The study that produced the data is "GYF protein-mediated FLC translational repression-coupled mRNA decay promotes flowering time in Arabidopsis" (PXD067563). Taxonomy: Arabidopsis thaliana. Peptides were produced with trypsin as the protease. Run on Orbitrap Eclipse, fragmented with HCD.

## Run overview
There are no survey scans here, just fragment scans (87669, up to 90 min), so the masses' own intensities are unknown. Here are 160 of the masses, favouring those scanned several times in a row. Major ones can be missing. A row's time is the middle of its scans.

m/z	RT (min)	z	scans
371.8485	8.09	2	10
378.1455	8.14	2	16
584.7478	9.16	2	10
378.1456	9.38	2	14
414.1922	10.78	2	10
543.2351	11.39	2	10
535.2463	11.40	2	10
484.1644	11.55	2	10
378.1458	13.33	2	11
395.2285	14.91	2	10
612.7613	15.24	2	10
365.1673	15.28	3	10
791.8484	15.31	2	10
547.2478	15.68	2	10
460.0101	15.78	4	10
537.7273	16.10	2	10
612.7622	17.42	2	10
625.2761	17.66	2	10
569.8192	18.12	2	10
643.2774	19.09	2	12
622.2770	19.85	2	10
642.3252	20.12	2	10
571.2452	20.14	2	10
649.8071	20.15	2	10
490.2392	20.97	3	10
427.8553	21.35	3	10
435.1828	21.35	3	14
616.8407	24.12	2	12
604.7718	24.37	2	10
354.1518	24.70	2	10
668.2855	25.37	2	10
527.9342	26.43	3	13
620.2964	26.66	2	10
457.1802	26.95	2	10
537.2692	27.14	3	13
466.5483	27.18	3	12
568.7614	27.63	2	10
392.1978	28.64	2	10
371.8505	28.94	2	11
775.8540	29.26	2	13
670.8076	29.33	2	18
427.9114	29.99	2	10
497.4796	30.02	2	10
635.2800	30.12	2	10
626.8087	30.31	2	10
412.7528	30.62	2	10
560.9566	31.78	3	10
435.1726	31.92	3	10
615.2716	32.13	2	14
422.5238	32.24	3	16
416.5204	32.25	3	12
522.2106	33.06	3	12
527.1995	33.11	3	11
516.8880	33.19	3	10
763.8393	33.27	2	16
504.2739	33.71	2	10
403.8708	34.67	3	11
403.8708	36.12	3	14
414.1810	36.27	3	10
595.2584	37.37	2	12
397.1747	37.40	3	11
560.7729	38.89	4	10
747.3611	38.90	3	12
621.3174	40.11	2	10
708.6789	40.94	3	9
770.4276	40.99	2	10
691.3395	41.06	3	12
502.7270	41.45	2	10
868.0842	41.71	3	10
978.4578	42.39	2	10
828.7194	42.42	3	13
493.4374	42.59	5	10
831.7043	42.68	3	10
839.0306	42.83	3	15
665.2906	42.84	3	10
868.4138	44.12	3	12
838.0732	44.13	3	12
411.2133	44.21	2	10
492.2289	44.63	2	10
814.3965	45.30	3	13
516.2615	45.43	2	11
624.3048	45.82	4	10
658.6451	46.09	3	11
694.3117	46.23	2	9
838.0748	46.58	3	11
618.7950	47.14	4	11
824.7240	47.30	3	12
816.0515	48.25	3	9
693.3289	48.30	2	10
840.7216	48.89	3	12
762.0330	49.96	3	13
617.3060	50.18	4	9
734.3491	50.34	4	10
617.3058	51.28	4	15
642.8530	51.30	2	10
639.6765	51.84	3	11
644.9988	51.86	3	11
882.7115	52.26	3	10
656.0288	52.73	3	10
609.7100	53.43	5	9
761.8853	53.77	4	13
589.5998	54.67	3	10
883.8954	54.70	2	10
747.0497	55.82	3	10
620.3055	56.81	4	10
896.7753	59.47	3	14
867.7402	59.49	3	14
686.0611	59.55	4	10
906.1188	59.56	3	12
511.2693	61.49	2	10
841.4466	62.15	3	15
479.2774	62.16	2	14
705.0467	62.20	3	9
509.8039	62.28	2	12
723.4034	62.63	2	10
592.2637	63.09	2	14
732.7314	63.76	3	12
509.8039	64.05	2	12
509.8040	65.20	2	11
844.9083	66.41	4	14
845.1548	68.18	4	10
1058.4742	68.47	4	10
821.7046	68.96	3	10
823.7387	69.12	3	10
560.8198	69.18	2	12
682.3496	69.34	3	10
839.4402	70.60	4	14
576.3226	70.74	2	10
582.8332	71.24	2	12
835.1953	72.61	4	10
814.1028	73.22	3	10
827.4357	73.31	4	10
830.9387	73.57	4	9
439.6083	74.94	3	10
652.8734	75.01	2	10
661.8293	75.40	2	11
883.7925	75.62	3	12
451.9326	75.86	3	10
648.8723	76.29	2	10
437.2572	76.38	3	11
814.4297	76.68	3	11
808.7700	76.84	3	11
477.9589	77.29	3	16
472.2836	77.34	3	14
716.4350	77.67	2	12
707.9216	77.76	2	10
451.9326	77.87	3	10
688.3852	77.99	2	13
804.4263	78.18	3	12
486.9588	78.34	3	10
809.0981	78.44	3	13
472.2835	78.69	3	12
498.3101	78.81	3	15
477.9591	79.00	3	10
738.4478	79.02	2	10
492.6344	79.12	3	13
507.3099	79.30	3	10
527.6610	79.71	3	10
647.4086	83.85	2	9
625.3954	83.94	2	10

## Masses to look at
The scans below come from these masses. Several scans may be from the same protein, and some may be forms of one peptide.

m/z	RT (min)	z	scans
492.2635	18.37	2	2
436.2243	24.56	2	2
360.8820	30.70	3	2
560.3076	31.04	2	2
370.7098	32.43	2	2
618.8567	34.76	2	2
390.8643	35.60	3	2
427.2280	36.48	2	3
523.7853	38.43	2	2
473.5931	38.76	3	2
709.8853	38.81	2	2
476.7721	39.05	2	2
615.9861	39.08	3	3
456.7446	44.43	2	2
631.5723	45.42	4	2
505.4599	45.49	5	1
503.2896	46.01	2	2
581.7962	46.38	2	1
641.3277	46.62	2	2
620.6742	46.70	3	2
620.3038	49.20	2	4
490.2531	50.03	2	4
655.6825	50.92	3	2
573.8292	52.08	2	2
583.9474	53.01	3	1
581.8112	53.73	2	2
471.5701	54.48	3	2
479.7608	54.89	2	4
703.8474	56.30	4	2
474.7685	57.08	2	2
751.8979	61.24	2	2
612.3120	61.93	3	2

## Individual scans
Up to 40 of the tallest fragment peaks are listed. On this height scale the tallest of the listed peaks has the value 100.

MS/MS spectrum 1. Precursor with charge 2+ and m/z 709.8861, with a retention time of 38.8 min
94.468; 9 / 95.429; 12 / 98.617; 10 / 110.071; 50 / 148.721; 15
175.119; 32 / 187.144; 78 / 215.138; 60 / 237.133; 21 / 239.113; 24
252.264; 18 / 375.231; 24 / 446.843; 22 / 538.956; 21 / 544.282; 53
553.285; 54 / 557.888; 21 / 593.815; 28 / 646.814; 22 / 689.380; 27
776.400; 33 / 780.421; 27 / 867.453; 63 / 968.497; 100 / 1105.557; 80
Explained peaks: 110.071 = H immonium | 175.119 = y1 | 187.144 = a2 | 215.138 = b2 | 237.133 = int. VH | 239.113 = int. HT | 375.231 = y3 | 544.282 = y9-H2O 2+ | 553.285 = y9 2+ | 593.815 = y10-H2O 2+ | 780.421 = y6 | 867.453 = y7 | 968.497 = y8 | 1105.557 = y9
Top candidate: TIVHTSIYESLR (99%)

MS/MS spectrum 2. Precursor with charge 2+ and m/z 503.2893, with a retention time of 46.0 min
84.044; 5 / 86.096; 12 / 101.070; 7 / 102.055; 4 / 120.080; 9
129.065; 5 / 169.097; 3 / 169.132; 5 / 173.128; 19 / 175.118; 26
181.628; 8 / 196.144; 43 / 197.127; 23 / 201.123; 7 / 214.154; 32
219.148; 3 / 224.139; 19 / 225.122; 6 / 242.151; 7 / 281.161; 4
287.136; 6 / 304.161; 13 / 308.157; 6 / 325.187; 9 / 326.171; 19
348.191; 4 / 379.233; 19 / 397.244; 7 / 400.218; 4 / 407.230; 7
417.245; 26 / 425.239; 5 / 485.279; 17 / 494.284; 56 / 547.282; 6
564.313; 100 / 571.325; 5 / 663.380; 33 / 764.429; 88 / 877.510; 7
Explained peaks: 84.044 = E-H2O immonium | 86.096 = L/I immonium | 101.070 = a1 | 102.055 = E immonium | 120.080 = F immonium | 173.128 = int. TV-CO | 175.118 = y1 | 201.123 = int. TV | 214.154 = a2 | 224.139 = b2-H2O | 225.122 = b2-NH3 | 242.151 = b2 | 287.136 = y2-NH3 | 304.161 = y2 | 325.187 = b3-H2O | 326.171 = b3-NH3 | 348.191 = int. TVF | 400.218 = y3-NH3 | 417.245 = y3 | 425.239 = b4-NH3 | 494.284 = p-H2O 2+ | 547.282 = y4-NH3 | 564.313 = y4 | 571.325 = b5-H2O | 663.380 = y5 | 764.429 = y6 | 877.510 = y7
Top candidate: QLTVFIER (99%)

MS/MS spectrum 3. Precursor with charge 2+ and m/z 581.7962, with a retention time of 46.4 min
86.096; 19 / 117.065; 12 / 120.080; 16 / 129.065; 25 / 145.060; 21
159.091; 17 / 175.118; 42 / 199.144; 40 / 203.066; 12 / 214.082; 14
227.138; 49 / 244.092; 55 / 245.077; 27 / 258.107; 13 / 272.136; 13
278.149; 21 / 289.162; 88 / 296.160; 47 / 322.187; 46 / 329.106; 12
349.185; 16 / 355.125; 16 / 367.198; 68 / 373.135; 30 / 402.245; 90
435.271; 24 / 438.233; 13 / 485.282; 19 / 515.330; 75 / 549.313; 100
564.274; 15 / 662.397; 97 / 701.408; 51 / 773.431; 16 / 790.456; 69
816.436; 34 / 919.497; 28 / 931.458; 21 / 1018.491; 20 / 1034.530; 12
Explained peaks: 86.096 = L/I immonium | 120.080 = F immonium | 129.065 = b2 | 175.118 = y1 | 244.092 = b3 | 245.077 = int. DE | 258.107 = int. EQ | 322.187 = y2 | 355.125 = b4-H2O | 373.135 = b4 | 435.271 = y3 | 549.313 = y4 | 662.397 = y5 | 773.431 = y6-NH3 | 790.456 = y6 | 919.497 = y7 | 1034.530 = y8
Top candidate: AGDEQLNLFR (99%)

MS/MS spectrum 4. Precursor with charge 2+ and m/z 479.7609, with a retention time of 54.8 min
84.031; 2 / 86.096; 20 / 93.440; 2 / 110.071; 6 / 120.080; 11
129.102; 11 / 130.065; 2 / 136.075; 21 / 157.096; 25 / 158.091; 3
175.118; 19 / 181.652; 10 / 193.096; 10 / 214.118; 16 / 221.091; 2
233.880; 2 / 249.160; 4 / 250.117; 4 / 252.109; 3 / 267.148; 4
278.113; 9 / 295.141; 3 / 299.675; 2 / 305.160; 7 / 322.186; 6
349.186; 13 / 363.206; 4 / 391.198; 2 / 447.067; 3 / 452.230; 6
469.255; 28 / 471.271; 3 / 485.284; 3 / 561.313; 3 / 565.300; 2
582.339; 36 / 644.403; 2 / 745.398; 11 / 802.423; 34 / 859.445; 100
Explained peaks: 86.096 = L/I immonium | 120.080 = F immonium | 129.102 = a2 | 136.075 = Y immonium | 157.096 = b2 | 158.091 = y1-NH3 | 175.118 = y1 | 193.096 = int. GY-CO | 214.118 = b3 | 221.091 = int. GY | 267.148 = int. FF-CO | 278.113 = int. GGY | 295.141 = int. FF | 305.160 = y2-NH3 | 322.186 = y2 | 391.198 = int. GGYI | 452.230 = y3-NH3 | 469.255 = y3 | 582.339 = y4 | 745.398 = y5 | 802.423 = y6 | 859.445 = y7
Top candidate: VGGYIFFR (99%)

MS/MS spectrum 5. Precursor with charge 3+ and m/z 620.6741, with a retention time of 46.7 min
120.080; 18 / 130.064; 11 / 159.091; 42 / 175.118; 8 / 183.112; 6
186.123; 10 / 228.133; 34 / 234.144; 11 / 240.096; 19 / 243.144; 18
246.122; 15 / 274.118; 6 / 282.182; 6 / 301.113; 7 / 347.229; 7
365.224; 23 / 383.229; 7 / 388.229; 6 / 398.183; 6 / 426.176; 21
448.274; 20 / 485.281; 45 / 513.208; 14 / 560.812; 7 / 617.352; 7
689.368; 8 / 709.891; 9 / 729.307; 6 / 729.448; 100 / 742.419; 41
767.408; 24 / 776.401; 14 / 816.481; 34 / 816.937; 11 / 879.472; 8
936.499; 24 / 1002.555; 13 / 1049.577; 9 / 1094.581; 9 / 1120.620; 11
Explained peaks: 175.118 = y1 | 228.133 = b2 | 301.113 = int. N(deam)GGA | 560.812 = y12 2+ | 617.352 = y13 2+ | 709.891 = y16 2+ | 742.419 = y8 | 767.408 = y17 2+ | 816.937 = y18 2+ | 879.472 = y9 | 936.499 = y10 | 1049.577 = y11 | 1120.620 = y12
Top candidate: INVN(deam)GGAIAIGHPLGATGAR (98%)

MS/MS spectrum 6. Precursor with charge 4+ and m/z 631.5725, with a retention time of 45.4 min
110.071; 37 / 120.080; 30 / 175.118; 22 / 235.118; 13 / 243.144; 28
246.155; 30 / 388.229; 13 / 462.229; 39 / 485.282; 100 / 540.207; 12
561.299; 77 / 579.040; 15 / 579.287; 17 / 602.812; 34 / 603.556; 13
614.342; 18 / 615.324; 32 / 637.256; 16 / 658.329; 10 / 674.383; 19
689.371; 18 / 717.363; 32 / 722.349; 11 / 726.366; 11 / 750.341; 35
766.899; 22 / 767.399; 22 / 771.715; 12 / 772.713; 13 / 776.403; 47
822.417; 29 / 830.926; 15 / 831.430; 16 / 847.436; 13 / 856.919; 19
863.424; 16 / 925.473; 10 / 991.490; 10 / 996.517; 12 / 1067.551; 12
Explained peaks: 110.071 = H immonium | 175.118 = y1 | 235.118 = int. PH | 246.155 = y2 | 462.229 = y4 | 561.299 = y5 | 579.040 = y21 4+ | 579.287 = y21 4+ isotope | 602.812 = y11 2+ | 637.256 = int. PHSEDA | 658.329 = y12-NH3 2+ | 674.383 = y6 | 717.363 = y13 2+ | 722.349 = a7 | 750.341 = b7 | 766.899 = y14 2+ | 767.399 = y14 2+ isotope | 771.715 = y21 3+ | 822.417 = y15-NH3 2+ | 830.926 = y15 2+ | 831.430 = y15 2+ isotope | 856.919 = b16 2+ | 863.424 = b8 | 925.473 = y8 | 991.490 = b9 | 996.517 = y9 | 1067.551 = y10
Top candidate: IPHSEDAIQVTQHAANHLVSEAR (99%)

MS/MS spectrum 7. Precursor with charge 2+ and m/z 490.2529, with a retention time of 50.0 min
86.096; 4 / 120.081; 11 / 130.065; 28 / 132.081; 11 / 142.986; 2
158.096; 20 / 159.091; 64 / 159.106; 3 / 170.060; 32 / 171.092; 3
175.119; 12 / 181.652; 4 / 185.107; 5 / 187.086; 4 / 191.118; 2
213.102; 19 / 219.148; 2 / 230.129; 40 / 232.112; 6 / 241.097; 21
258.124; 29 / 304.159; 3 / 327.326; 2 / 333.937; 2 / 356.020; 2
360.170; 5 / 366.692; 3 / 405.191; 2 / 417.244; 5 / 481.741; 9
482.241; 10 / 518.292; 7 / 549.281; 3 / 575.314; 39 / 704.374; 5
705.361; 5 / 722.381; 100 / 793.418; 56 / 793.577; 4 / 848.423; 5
Explained peaks: 86.096 = L/I immonium | 120.081 = F immonium | 159.091 = W immonium | 175.119 = y1 | 230.129 = a2 | 258.124 = b2 | 304.159 = y2 | 405.191 = b3 | 417.244 = y3 | 481.741 = p-NH3 2+ | 482.241 = p-NH3 2+ isotope | 518.292 = y4 | 575.314 = y5 | 704.374 = y6-H2O | 705.361 = y6-NH3 | 722.381 = y6 | 793.418 = y7
Top candidate: WAFGTLER (99%)

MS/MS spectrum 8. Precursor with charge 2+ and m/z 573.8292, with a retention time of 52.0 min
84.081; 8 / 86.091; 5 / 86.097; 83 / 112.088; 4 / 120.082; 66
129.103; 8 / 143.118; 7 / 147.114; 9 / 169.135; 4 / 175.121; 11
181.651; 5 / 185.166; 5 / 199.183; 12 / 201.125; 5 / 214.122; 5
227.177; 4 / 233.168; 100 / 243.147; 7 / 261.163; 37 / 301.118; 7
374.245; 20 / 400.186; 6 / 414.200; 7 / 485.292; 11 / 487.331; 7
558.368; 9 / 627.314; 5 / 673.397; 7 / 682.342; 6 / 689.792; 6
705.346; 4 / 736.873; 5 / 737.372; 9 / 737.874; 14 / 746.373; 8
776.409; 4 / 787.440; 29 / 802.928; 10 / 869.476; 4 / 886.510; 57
Explained peaks: 84.081 = K-NH3 immonium | 86.097 = L/I immonium | 120.082 = F immonium | 129.103 = y1-H2O | 147.114 = y1 | 214.122 = int. VN | 233.168 = a2 | 261.163 = b2 | 301.118 = int. NDA | 374.245 = y3 | 400.186 = int. VNDA | 487.331 = y4 | 558.368 = y5 | 673.397 = y6 | 787.440 = y7 | 869.476 = y8-NH3 | 886.510 = y8
Top candidate: FIVNDAINIK (99%)

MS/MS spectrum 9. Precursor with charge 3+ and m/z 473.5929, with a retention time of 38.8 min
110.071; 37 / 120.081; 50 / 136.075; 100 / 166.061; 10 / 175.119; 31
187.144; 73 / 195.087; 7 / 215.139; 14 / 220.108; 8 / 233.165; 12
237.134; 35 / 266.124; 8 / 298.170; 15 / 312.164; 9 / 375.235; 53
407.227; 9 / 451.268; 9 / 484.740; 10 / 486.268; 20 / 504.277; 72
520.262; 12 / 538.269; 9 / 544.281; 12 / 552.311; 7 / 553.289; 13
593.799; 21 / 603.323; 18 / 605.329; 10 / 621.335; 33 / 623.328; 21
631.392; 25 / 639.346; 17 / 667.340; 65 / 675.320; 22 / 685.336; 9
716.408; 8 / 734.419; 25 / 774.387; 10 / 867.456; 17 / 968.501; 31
Same neutral mass as scan 1, at another charge and at about the same time. Shared peaks include scan 1's b2, y1, y3, y7, y8 and y9 2+.
Explained peaks: 110.071 = H immonium | 136.075 = Y immonium | 175.119 = y1 | 187.144 = a2 | 215.139 = b2 | 237.134 = int. VH | 375.235 = y3 | 451.268 = b4 | 486.268 = y4-H2O | 504.277 = y4 | 544.281 = y9-H2O 2+ | 552.311 = b5 | 553.289 = y9 2+ | 621.335 = b6-H2O | 639.346 = b6 | 667.340 = y5 | 734.419 = b7-H2O | 867.456 = y7 | 968.501 = y8
Top candidate: TIVHTSIYESLR (99%)

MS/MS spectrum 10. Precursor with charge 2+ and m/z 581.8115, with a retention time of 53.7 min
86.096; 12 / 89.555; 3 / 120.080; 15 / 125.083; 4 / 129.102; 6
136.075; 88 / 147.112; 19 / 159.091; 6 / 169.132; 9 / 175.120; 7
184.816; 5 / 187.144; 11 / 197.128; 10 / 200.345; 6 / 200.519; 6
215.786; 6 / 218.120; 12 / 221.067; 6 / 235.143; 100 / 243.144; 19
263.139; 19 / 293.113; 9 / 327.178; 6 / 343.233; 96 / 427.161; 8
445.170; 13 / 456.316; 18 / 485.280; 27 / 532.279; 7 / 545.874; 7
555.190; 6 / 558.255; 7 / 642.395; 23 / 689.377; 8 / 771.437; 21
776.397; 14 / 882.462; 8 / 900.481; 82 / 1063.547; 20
Explained peaks: 86.096 = L/I immonium | 129.102 = y1-H2O | 136.075 = Y immonium | 147.112 = y1 | 159.091 = W immonium | 169.132 = int. PV-CO | 197.128 = int. PV | 235.143 = a2 | 263.139 = b2 | 293.113 = int. YE | 343.233 = y3 | 427.161 = int. EEW-H2O | 445.170 = int. EEW | 456.316 = y4 | 532.279 = y8 2+ | 558.255 = int. EEWL | 642.395 = y5 | 771.437 = y6 | 882.462 = y7-H2O | 900.481 = y7 | 1063.547 = y8
Top candidate: VYEEWLPVK (99%)

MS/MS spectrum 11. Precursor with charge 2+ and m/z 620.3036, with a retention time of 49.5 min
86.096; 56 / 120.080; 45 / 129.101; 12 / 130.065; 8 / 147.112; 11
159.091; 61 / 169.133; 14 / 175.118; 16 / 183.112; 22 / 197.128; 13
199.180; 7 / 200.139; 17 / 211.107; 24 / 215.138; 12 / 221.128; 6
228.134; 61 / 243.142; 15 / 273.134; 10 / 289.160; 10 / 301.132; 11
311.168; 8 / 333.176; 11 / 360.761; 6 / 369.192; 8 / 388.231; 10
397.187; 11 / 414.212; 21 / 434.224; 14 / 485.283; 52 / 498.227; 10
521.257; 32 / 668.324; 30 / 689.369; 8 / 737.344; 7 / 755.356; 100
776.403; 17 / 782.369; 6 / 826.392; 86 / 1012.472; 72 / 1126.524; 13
Explained peaks: 86.096 = L/I immonium | 120.080 = F immonium | 129.101 = y1-H2O | 147.112 = y1 | 159.091 = W immonium | 200.139 = a2 | 211.107 = b2-NH3 | 228.134 = b2 | 333.176 = y3 | 397.187 = b3-NH3 | 414.212 = b3 | 434.224 = y4 | 498.227 = y9-NH3 2+ | 521.257 = y5 | 668.324 = y6 | 737.344 = y7-H2O | 755.356 = y7 | 826.392 = y8 | 1012.472 = y9 | 1126.524 = y10
Top candidate: LNWASFSTGEK (50%); INWASFSTGEK (50%)
Mass alone cannot separate the I and L versions.

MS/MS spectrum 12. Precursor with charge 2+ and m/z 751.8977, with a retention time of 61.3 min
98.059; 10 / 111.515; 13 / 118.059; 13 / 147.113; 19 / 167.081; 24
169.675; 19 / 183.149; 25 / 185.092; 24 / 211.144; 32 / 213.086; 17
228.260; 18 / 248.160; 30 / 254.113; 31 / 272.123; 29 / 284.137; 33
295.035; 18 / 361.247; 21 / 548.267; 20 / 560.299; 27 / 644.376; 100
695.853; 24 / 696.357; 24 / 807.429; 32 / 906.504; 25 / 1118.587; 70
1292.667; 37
Explained peaks: 147.113 = y1 | 167.081 = int. PS-H2O | 183.149 = a2 | 185.092 = int. PS | 211.144 = b2 | 213.086 = int. PD | 248.160 = y2 | 254.113 = int. PSS-H2O | 272.123 = int. PSS | 284.137 = int. PW | 361.247 = y3 | 644.376 = y5 | 696.357 = b7 | 807.429 = y6 | 906.504 = y7 | 1118.587 = y9 | 1292.667 = y11
Top candidate: LPSSPDVYPWLTK (99%)

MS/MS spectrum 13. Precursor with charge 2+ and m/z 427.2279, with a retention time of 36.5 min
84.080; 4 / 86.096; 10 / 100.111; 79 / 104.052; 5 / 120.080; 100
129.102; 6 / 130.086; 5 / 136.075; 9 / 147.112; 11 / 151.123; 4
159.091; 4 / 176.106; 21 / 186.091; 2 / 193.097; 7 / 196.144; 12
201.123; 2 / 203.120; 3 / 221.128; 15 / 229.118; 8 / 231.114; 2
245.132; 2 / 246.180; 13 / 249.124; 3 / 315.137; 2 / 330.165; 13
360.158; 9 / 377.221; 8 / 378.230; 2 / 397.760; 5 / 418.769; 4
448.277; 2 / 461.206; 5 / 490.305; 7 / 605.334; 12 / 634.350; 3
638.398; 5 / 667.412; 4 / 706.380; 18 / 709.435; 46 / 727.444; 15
Explained peaks: 84.080 = K-NH3 immonium | 86.096 = L/I immonium | 104.052 = M immonium | 120.080 = F immonium | 129.102 = y1-H2O | 130.086 = y1-NH3 | 147.112 = y1 | 201.123 = int. DL-CO | 221.128 = a2 | 229.118 = int. DL | 231.114 = b2-H2O | 245.132 = int. LM | 246.180 = y2 | 249.124 = b2 | 330.165 = int. TDL | 360.158 = int. DLM | 377.221 = y3 | 461.206 = int. TDLM | 490.305 = y4 | 605.334 = y5 | 706.380 = y6
Top candidate: FTDLMVK (99%)

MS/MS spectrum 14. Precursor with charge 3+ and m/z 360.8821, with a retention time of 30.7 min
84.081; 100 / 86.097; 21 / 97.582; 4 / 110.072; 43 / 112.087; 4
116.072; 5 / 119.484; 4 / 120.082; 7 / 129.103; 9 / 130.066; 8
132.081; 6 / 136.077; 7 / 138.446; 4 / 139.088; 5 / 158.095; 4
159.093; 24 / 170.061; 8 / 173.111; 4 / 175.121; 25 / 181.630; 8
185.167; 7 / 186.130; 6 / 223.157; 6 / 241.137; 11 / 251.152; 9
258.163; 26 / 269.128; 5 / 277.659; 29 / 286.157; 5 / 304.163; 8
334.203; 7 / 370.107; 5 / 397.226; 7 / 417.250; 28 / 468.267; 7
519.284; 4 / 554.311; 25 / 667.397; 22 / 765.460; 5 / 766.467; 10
Explained peaks: 84.081 = K-NH3 immonium | 86.097 = L/I immonium | 110.072 = H immonium | 112.087 = R-NH3 immonium | 158.095 = b2 2+ | 159.093 = W immonium | 175.121 = y1 | 223.157 = int. IH-CO | 251.152 = int. IH | 277.659 = y4 2+ | 286.157 = y2-H2O | 304.163 = y2 | 334.203 = y5 2+ | 397.226 = b3-NH3 | 417.250 = y3 | 468.267 = y7-NH3 2+ | 554.311 = y4 | 667.397 = y5 | 766.467 = y6
Top candidate: KWVIHIER (99%)

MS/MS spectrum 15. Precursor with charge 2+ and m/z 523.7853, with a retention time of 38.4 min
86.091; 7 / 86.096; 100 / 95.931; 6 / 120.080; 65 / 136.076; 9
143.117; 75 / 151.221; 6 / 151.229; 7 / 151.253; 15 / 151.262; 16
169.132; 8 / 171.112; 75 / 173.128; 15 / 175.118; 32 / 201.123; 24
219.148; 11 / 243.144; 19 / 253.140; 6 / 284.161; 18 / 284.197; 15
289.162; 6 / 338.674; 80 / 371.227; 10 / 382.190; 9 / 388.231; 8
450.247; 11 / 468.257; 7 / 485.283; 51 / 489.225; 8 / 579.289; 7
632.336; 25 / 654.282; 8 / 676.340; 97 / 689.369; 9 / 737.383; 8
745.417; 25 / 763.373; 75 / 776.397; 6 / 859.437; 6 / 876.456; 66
Explained peaks: 86.096 = L/I immonium | 120.080 = F immonium | 143.117 = a2 | 171.112 = b2 | 173.128 = int. LS-CO | 175.118 = y1 | 201.123 = int. LS | 284.197 = b3 | 338.674 = y5 2+ | 371.227 = b4 | 382.190 = y6 2+ | 450.247 = y3 | 579.289 = y4 | 676.340 = y5 | 763.373 = y6 | 859.437 = y7-NH3 | 876.456 = y7
Top candidate: AVLSPEQFR (99%)

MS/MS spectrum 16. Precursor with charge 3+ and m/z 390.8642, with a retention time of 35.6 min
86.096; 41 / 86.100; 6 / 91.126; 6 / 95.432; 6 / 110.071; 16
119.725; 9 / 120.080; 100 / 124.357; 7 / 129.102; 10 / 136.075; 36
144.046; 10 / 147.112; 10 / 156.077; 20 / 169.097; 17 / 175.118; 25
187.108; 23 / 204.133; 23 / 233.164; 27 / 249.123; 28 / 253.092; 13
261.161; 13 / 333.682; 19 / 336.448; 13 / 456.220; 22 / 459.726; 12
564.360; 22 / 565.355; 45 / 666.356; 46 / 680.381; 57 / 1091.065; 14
Explained peaks: 86.096 = L/I immonium | 110.071 = H immonium | 120.080 = F immonium | 129.102 = y1-H2O | 147.112 = y1 | 187.108 = y2-NH3 | 204.133 = y2 | 233.164 = a2 | 253.092 = int. HD | 261.161 = b2 | 333.682 = y6 2+ | 456.220 = y4 | 666.356 = y6
Top candidate: LFEDPLHDGK (99%)

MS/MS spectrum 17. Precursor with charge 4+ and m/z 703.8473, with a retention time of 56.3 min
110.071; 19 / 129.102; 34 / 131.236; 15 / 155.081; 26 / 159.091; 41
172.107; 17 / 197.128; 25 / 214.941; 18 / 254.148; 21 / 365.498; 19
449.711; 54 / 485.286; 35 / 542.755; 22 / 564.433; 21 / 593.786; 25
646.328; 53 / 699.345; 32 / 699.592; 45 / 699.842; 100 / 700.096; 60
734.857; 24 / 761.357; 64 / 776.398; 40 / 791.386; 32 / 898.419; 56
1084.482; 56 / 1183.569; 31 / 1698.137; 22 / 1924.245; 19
Explained peaks: 110.071 = H immonium | 155.081 = int. GP | 159.091 = W immonium | 172.107 = a2 | 197.128 = int. PV | 254.148 = int. GPV | 449.711 = y7 2+ | 542.755 = y8 2+ | 646.328 = y5 | 699.345 = p-H2O 4+ | 699.592 = p-NH3 4+ | 699.842 = p-NH3 4+ isotope | 700.096 = p-NH3 4+ 2nd isotope | 734.857 = y12 2+ | 761.357 = y6 | 791.386 = y13 2+ | 898.419 = y7 | 1084.482 = y8 | 1183.569 = y9
Top candidate: QADKYEDKGPVIDAVVWHDGEVWR (90%)

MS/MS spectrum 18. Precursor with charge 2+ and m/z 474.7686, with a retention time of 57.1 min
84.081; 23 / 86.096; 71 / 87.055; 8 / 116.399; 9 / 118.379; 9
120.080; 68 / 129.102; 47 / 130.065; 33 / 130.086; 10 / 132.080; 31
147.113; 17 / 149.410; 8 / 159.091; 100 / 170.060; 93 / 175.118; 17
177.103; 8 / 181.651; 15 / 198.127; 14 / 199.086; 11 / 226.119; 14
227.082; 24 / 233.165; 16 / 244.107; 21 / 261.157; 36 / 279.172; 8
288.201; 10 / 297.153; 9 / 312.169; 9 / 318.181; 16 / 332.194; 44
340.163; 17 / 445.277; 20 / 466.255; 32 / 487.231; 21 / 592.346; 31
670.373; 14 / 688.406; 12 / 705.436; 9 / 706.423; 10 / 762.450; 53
Explained peaks: 84.081 = K-NH3 immonium | 86.096 = L/I immonium | 87.055 = N immonium | 120.080 = F immonium | 129.102 = y1-H2O | 130.086 = y1-NH3 | 147.113 = y1 | 159.091 = W immonium | 244.107 = b2 | 261.157 = y2 | 318.181 = int. GLF | 332.194 = y3 | 445.277 = y4 | 466.255 = p-NH3 2+ | 592.346 = y5 | 670.373 = b6-H2O | 688.406 = y6-NH3 | 705.436 = y6 | 762.450 = y7
Top candidate: WGLFIANK (99%)

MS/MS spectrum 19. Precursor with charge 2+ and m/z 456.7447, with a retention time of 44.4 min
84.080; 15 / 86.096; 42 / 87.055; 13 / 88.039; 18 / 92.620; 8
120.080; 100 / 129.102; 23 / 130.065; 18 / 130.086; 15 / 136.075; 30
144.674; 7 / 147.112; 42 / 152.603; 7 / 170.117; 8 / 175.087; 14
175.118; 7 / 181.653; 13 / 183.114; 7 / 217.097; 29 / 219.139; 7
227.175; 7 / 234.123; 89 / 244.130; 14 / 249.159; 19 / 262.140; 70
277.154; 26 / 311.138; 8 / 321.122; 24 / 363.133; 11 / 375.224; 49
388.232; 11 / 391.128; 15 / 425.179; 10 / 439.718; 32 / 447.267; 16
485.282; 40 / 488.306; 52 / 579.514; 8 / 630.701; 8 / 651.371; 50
Explained peaks: 84.080 = K-NH3 immonium | 86.096 = L/I immonium | 87.055 = a1 | 88.039 = D immonium | 120.080 = F immonium | 129.102 = y1-H2O | 130.086 = y1-NH3 | 136.075 = Y immonium | 147.112 = y1 | 227.175 = int. LI | 234.123 = a2 | 244.130 = y2-H2O | 249.159 = int. YL-CO | 262.140 = y2 | 277.154 = int. YL | 311.138 = int. FY | 375.224 = y3 | 425.179 = b3 | 488.306 = y4 | 651.371 = y5
Top candidate: NFYLIDK (95%)

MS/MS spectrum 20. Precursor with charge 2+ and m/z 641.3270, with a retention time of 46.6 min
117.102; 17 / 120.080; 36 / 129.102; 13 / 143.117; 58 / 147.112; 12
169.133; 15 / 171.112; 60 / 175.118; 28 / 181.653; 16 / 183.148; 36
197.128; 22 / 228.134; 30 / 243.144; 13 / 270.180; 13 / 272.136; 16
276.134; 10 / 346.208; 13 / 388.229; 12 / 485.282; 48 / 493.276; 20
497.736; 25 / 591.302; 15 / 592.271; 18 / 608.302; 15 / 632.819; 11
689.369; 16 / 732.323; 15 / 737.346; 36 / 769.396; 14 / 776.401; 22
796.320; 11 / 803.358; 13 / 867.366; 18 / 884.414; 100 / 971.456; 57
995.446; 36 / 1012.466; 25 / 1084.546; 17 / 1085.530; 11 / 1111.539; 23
Explained peaks: 120.080 = F immonium | 129.102 = y1-H2O | 143.117 = a2 | 147.112 = y1 | 171.112 = b2 | 228.134 = int. VQ | 270.180 = b3 | 276.134 = int. QF | 346.208 = y3 | 493.276 = y4 | 497.736 = y8-H2O 2+ | 608.302 = y5 | 632.819 = p-NH3 2+ | 737.346 = y6 | 884.414 = y7 | 995.446 = y8-NH3 | 1012.466 = y8 | 1111.539 = y9
Top candidate: AVVQFEDFQAK (99%)

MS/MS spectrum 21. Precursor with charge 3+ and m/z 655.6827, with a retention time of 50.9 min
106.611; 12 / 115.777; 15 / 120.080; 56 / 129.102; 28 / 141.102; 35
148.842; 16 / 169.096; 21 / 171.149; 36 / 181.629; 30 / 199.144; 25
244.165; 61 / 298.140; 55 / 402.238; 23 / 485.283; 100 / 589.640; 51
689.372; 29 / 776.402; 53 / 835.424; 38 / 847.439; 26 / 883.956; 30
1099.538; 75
Explained peaks: 129.102 = y1-H2O | 171.149 = a2 | 199.144 = b2 | 244.165 = y2 | 298.140 = int. PAE | 402.238 = y4 | 589.640 = y16 3+ | 835.424 = y15 2+ | 883.956 = y16 2+ | 1099.538 = y10
Top candidate: VVPAEIEKPDWAIDGTPK (90%)

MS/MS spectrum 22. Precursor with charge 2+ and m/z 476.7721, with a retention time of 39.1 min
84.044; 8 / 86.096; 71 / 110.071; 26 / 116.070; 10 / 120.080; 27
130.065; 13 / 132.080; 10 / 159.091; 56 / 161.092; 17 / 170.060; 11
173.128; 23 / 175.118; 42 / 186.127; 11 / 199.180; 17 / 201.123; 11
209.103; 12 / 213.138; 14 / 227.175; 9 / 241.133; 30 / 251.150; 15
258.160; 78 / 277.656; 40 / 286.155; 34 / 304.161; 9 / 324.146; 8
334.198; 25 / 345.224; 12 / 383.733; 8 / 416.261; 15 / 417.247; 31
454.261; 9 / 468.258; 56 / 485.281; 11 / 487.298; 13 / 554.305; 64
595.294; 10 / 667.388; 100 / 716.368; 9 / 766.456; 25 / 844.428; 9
Compared with scan 14, the neutral mass is about 128.09 Da lighter. Recurring here: that scan's y1, y2, y3, y4, y4 2+, y5, y5 2+ and y6.
Explained peaks: 84.044 = E-H2O immonium | 86.096 = L/I immonium | 110.071 = H immonium | 159.091 = W immonium | 175.118 = y1 | 251.150 = int. IH | 258.160 = a2 | 277.656 = y4 2+ | 286.155 = b2 | 304.161 = y2 | 334.198 = y5 2+ | 383.733 = y6 2+ | 417.247 = y3 | 468.258 = p-NH3 2+ | 554.305 = y4 | 667.388 = y5 | 766.456 = y6
Top candidate: WVIHIER (99%)
Probable second peptide in the scan: TSLILWHAHQNDAAAVR (4+, m/z 476.50): 345.224 = y3 | 416.261 = y4 | 487.298 = y5 | 716.368 = y7 | 844.428 = y8

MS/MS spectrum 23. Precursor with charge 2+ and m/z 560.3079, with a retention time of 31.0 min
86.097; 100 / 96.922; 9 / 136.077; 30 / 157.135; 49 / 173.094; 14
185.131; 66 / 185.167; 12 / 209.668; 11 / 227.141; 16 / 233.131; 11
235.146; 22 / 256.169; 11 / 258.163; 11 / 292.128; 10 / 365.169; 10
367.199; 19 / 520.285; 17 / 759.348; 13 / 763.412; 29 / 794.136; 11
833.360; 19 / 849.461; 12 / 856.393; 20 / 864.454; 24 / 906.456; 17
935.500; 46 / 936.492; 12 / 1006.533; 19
Explained peaks: 86.097 = L/I immonium | 157.135 = a2 | 173.094 = int. AT | 185.131 = b2 | 256.169 = b3 | 520.285 = y4 | 763.412 = y7 | 864.454 = y8 | 935.500 = y9 | 1006.533 = y10
Top candidate: IAATGSVMIEK (99%)

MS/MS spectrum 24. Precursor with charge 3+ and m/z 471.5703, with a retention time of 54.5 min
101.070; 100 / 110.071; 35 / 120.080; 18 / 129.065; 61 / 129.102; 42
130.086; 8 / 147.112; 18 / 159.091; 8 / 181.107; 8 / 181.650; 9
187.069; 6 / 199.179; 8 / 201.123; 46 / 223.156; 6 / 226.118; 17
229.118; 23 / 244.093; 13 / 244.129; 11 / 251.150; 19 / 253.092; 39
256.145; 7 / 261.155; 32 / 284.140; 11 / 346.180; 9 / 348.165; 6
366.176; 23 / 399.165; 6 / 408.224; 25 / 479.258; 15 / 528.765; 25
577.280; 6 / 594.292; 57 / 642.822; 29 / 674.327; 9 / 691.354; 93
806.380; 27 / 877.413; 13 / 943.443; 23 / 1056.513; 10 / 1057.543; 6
Explained peaks: 101.070 = a2 | 110.071 = H immonium | 120.080 = F immonium | 129.065 = b2 | 129.102 = y1-H2O | 130.086 = y1-NH3 | 147.112 = y1 | 159.091 = W immonium | 187.069 = int. AD | 201.123 = int. DI-CO | 223.156 = int. LH-CO | 229.118 = int. DI | 244.093 = b3 | 244.129 = y2-NH3 | 251.150 = int. LH | 253.092 = int. HD | 256.145 = int. PW-CO | 261.155 = y2 | 284.140 = int. PW | 346.180 = y5 2+ | 366.176 = int. LHD | 399.165 = int. DPW | 408.224 = y3 | 479.258 = int. DILH | 528.765 = y8 2+ | 577.280 = y4-NH3 | 642.822 = y10 2+ | 674.327 = y5-NH3 | 691.354 = y5 | 806.380 = y6 | 943.443 = y7 | 1056.513 = y8
Top candidate: GADILHDPWFNK (99%)

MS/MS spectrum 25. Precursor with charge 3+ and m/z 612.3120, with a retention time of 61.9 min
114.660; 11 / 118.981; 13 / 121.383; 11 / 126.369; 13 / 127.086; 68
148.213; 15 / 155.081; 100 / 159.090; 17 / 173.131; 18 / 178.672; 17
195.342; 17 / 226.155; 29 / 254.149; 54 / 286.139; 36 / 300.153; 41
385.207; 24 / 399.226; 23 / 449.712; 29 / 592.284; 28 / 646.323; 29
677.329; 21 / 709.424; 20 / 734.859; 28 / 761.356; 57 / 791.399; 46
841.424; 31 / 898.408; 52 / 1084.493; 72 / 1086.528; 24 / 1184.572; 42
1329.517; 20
Compared with scan 17, this peptide measures about 977.45 Da lighter. Recurring here: that scan's y5, y6, y7, y7 2+, y8, y12 2+ and y13 2+.
Explained peaks: 127.086 = a2 | 155.081 = b2 | 159.090 = W immonium | 226.155 = a3 | 254.149 = b3 | 286.139 = int. DAV | 300.153 = int. IDA | 385.207 = int. DAVV | 449.712 = y7 2+ | 592.284 = y9 2+ | 646.323 = y5 | 677.329 = y11 2+ | 734.859 = y12 2+ | 761.356 = y6 | 791.399 = y13 2+ | 898.408 = y7 | 1084.493 = y8
Top candidate: GPVIDAVVWHDGEVWR (99%)

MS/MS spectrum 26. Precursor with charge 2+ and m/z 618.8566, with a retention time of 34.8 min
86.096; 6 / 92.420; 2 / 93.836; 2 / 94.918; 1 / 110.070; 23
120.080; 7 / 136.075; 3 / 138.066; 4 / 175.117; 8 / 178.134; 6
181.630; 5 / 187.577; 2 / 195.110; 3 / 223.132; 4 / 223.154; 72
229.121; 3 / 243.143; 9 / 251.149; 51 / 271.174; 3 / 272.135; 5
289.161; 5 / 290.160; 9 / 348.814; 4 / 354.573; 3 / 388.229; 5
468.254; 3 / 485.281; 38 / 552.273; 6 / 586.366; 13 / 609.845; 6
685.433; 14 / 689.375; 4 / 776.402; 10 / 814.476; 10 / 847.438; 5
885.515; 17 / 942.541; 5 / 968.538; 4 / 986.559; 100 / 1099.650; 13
Explained peaks: 86.096 = L/I immonium | 110.070 = H immonium | 175.117 = y1 | 223.154 = a2 | 251.149 = b2 | 271.174 = y2-NH3 | 552.273 = b5 | 586.366 = y6 | 609.845 = p-H2O 2+ | 685.433 = y7 | 814.476 = y8 | 885.515 = y9 | 968.538 = y10-H2O | 986.559 = y10 | 1099.650 = y11
Top candidate: HITAEVGAAVLR (99%)

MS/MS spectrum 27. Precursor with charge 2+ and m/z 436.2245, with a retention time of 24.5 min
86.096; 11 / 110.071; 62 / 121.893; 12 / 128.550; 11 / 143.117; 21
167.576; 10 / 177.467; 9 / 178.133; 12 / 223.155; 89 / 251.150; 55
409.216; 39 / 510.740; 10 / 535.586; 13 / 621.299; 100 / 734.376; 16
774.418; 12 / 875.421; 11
Explained peaks: 86.096 = L/I immonium | 110.071 = H immonium | 223.155 = a2 | 251.150 = b2 | 409.216 = y3 | 621.299 = y5 | 734.376 = y6
Top candidate: HLPDFSR (85%)

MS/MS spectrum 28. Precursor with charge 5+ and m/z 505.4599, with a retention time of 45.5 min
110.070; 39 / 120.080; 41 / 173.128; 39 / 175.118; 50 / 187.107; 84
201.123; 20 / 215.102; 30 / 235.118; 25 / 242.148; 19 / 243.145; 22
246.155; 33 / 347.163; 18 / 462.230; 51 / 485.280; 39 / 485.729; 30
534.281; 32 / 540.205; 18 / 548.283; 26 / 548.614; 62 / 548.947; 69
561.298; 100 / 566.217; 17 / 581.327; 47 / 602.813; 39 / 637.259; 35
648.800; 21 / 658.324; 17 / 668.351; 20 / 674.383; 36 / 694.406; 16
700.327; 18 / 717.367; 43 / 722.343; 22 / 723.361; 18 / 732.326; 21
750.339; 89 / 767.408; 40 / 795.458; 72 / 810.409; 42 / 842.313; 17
Same neutral mass as scan 6, in a different charge state and at about the same time. Recurring here: that scan's b7, y1, y2, y4, y5, y6, y11 2+ and y13 2+.
Explained peaks: 110.070 = H immonium | 175.118 = y1 | 246.155 = y2 | 462.230 = y4 | 534.281 = y10 2+ | 561.298 = y5 | 566.217 = int. PHSED | 602.813 = y11 2+ | 637.259 = int. PHSEDA | 658.324 = y12-NH3 2+ | 674.383 = y6 | 717.367 = y13 2+ | 722.343 = a7 | 732.326 = b7-H2O | 750.339 = b7
Top candidate: IPHSEDAIQVTQHAANHLVSEAR (90%)

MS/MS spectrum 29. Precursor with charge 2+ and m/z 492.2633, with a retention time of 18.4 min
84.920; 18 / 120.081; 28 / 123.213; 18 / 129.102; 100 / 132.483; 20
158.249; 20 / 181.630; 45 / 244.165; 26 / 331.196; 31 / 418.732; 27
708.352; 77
Explained peaks: 120.081 = F immonium | 129.102 = y1-H2O | 244.165 = y2 | 331.196 = y3 | 418.732 = y7 2+ | 708.352 = y6
Top candidate: FKDYVSPK (98%)

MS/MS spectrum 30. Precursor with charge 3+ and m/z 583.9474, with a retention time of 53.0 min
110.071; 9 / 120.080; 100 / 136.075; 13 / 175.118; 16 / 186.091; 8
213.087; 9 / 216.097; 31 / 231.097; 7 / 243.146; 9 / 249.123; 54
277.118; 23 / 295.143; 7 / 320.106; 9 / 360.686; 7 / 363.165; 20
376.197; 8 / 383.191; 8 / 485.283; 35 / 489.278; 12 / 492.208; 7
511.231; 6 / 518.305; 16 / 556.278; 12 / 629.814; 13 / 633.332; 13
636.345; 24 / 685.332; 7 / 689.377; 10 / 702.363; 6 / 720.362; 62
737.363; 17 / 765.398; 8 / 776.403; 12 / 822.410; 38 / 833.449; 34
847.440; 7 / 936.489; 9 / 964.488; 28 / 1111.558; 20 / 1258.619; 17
Explained peaks: 120.080 = F immonium | 175.118 = y1 | 216.097 = int. SQ | 243.146 = int. NK | 249.123 = a2 | 277.118 = b2 | 295.143 = int. FF | 360.686 = y6 2+ | 363.165 = int. SQF | 492.208 = b4 | 518.305 = y4 | 556.278 = y9 2+ | 629.814 = y10 2+ | 633.332 = y5 | 685.332 = y11-NH3 2+ | 720.362 = y6 | 737.363 = y12 2+ | 833.449 = y7 | 964.488 = y8 | 1111.558 = y9 | 1258.619 = y10
Top candidate: FESQFFMISDTNKR (99%)

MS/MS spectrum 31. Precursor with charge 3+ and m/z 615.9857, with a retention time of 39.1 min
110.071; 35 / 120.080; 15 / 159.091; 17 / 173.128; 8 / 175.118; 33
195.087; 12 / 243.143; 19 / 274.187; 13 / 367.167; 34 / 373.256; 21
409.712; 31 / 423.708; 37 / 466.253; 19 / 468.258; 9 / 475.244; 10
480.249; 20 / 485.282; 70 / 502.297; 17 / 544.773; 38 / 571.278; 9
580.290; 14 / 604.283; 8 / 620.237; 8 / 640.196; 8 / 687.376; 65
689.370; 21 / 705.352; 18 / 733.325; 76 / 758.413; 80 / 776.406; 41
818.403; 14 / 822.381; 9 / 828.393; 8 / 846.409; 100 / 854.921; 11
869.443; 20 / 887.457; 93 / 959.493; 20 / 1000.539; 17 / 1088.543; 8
Explained peaks: 110.071 = H immonium | 173.128 = a2 | 175.118 = y1 | 274.187 = y2 | 367.167 = b6 2+ | 373.256 = y3 | 423.708 = b7 2+ | 475.244 = b4 | 480.249 = b8 2+ | 502.297 = y4 | 544.773 = b9 2+ | 580.290 = b10 2+ | 604.283 = b5 | 687.376 = y6 | 733.325 = b6 | 758.413 = y7 | 828.393 = b7-H2O | 846.409 = b7 | 869.443 = y8-H2O | 887.457 = y8 | 959.493 = b8 | 1000.539 = y9 | 1088.543 = b9
Top candidate: ISHHEEIIEAANEVVR (99%)

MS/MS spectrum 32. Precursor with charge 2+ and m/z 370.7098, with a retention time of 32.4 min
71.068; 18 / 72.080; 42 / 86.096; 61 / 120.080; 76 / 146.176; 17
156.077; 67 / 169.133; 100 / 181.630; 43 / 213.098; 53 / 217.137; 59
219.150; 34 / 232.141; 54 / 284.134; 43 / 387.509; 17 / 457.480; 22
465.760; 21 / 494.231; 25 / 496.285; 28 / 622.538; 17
Explained peaks: 72.080 = V immonium | 86.096 = L/I immonium | 156.077 = y1 | 213.098 = y2 | 217.137 = a2 | 284.134 = y3 | 496.285 = y5
Top candidate: LMVLAGH (95%)

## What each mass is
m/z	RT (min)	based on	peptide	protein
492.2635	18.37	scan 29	FKDYVSPK	RFS5
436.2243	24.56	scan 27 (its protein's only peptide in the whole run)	HLPDFSR	AT5g01210/F7J8_190 (Q9LFB5) (rests on one peptide)
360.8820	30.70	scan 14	KWVIHIER	RPL26A (or a close relative)
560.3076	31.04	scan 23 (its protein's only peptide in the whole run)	IAATGSVMIEK	GNA1 (rests on one peptide)
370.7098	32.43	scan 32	LMVLAGH	GSTF12
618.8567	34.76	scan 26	HITAEVGAAVLR	NAD-ME2
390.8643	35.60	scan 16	LFEDPLHDGK	RFS5
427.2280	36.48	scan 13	FTDLMVK	At1g29880 (or a close relative)
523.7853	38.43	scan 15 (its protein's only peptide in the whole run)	AVLSPEQFR	MSRB4 (or a close relative) (rests on one peptide)
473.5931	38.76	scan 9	TIVHTSIYESLR	FMOGS-OX1
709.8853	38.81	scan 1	TIVHTSIYESLR	FMOGS-OX1
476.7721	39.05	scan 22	WVIHIER	RPL26A (or a close relative)
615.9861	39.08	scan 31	ISHHEEIIEAANEVVR	TPP2
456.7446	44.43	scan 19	NFYLIDK	NAD-ME2
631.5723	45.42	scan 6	IPHSEDAIQVTQHAANHLVSEAR	GGH2
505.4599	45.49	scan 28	IPHSEDAIQVTQHAANHLVSEAR	GGH2
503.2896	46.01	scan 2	QLTVFIER	TPP2
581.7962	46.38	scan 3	AGDEQLNLFR	At1g29880
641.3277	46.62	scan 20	AVVQFEDFQAK	NAD-ME2
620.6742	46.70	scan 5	INVN(deam)GGAIAIGHPLGATGAR	KAT1
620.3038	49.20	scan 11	LNWASFSTGEK (I or L uncertain)	RBP47A (or a close relative)
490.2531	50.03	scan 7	WAFGTLER	NAD-ME2
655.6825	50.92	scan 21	VVPAEIEKPDWAIDGTPK	MAP1A
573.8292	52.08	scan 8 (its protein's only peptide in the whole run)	FIVNDAINIK	EFTS (rests on one peptide)
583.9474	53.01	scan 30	FESQFFMISDTNKR	TPP2
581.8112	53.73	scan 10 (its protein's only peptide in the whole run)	VYEEWLPVK	At1g02150 (rests on one peptide)
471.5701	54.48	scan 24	GADILHDPWFNK	NAD-ME2
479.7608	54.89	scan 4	VGGYIFFR	NMT1 (or a close relative)
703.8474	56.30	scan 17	QADKYEDKGPVIDAVVWHDGEVWR	TPP2
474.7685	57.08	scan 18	WGLFIANK	NMT1
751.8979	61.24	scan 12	LPSSPDVYPWLTK	MAP1A
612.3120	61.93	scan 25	GPVIDAVVWHDGEVWR	TPP2

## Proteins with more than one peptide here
- Scans 2, 17, 25, 30 and 31: 5 peptides of Tripeptidyl-peptidase 2 (TPP2, F4JVN6). These scans cover residues 286-309, 973-986, 1024-1031 and 1205-1220 of its 1380 residues.
- Scans 3 and 13: 2 peptides of Glycine--tRNA ligase, mitochondrial 1 (At1g29880, O23627). These scans cover residues 194-200 and 599-608 of its 729 residues. 1 of the peptides could also come from a close relative.
- Scans 4 and 18: 2 peptides of Phosphoethanolamine N-methyltransferase 1 (NMT1, Q9FR44). These scans cover residues 150-157 and 483-490 of its 491 residues. 1 of the peptides could also come from a close relative.
- Scans 7, 19, 20, 24 and 26: 5 peptides of NAD-dependent malic enzyme 2, mitochondrial (NAD-ME2, Q8L7K9). These scans cover residues 39-50, 273-291, 367-373 and 549-560 of its 607 residues.
- Scans 12 and 21: 2 peptides of Methionine aminopeptidase 1A (MAP1A, Q9SLN5). These scans cover residues 111-128 and 386-398 of its 398 residues.
- Scans 14 and 22: 2 peptides of Large ribosomal subunit protein uL24z (RPL26A, P51414). These scans cover residues 76-83 of its 146 residues. Each could also come from a close relative.
- Scans 16 and 29: 2 peptides of Probable galactinol--sucrose galactosyltransferase 5 (RFS5, Q9FND9). These scans cover residues 301-308 and 579-588 of its 783 residues.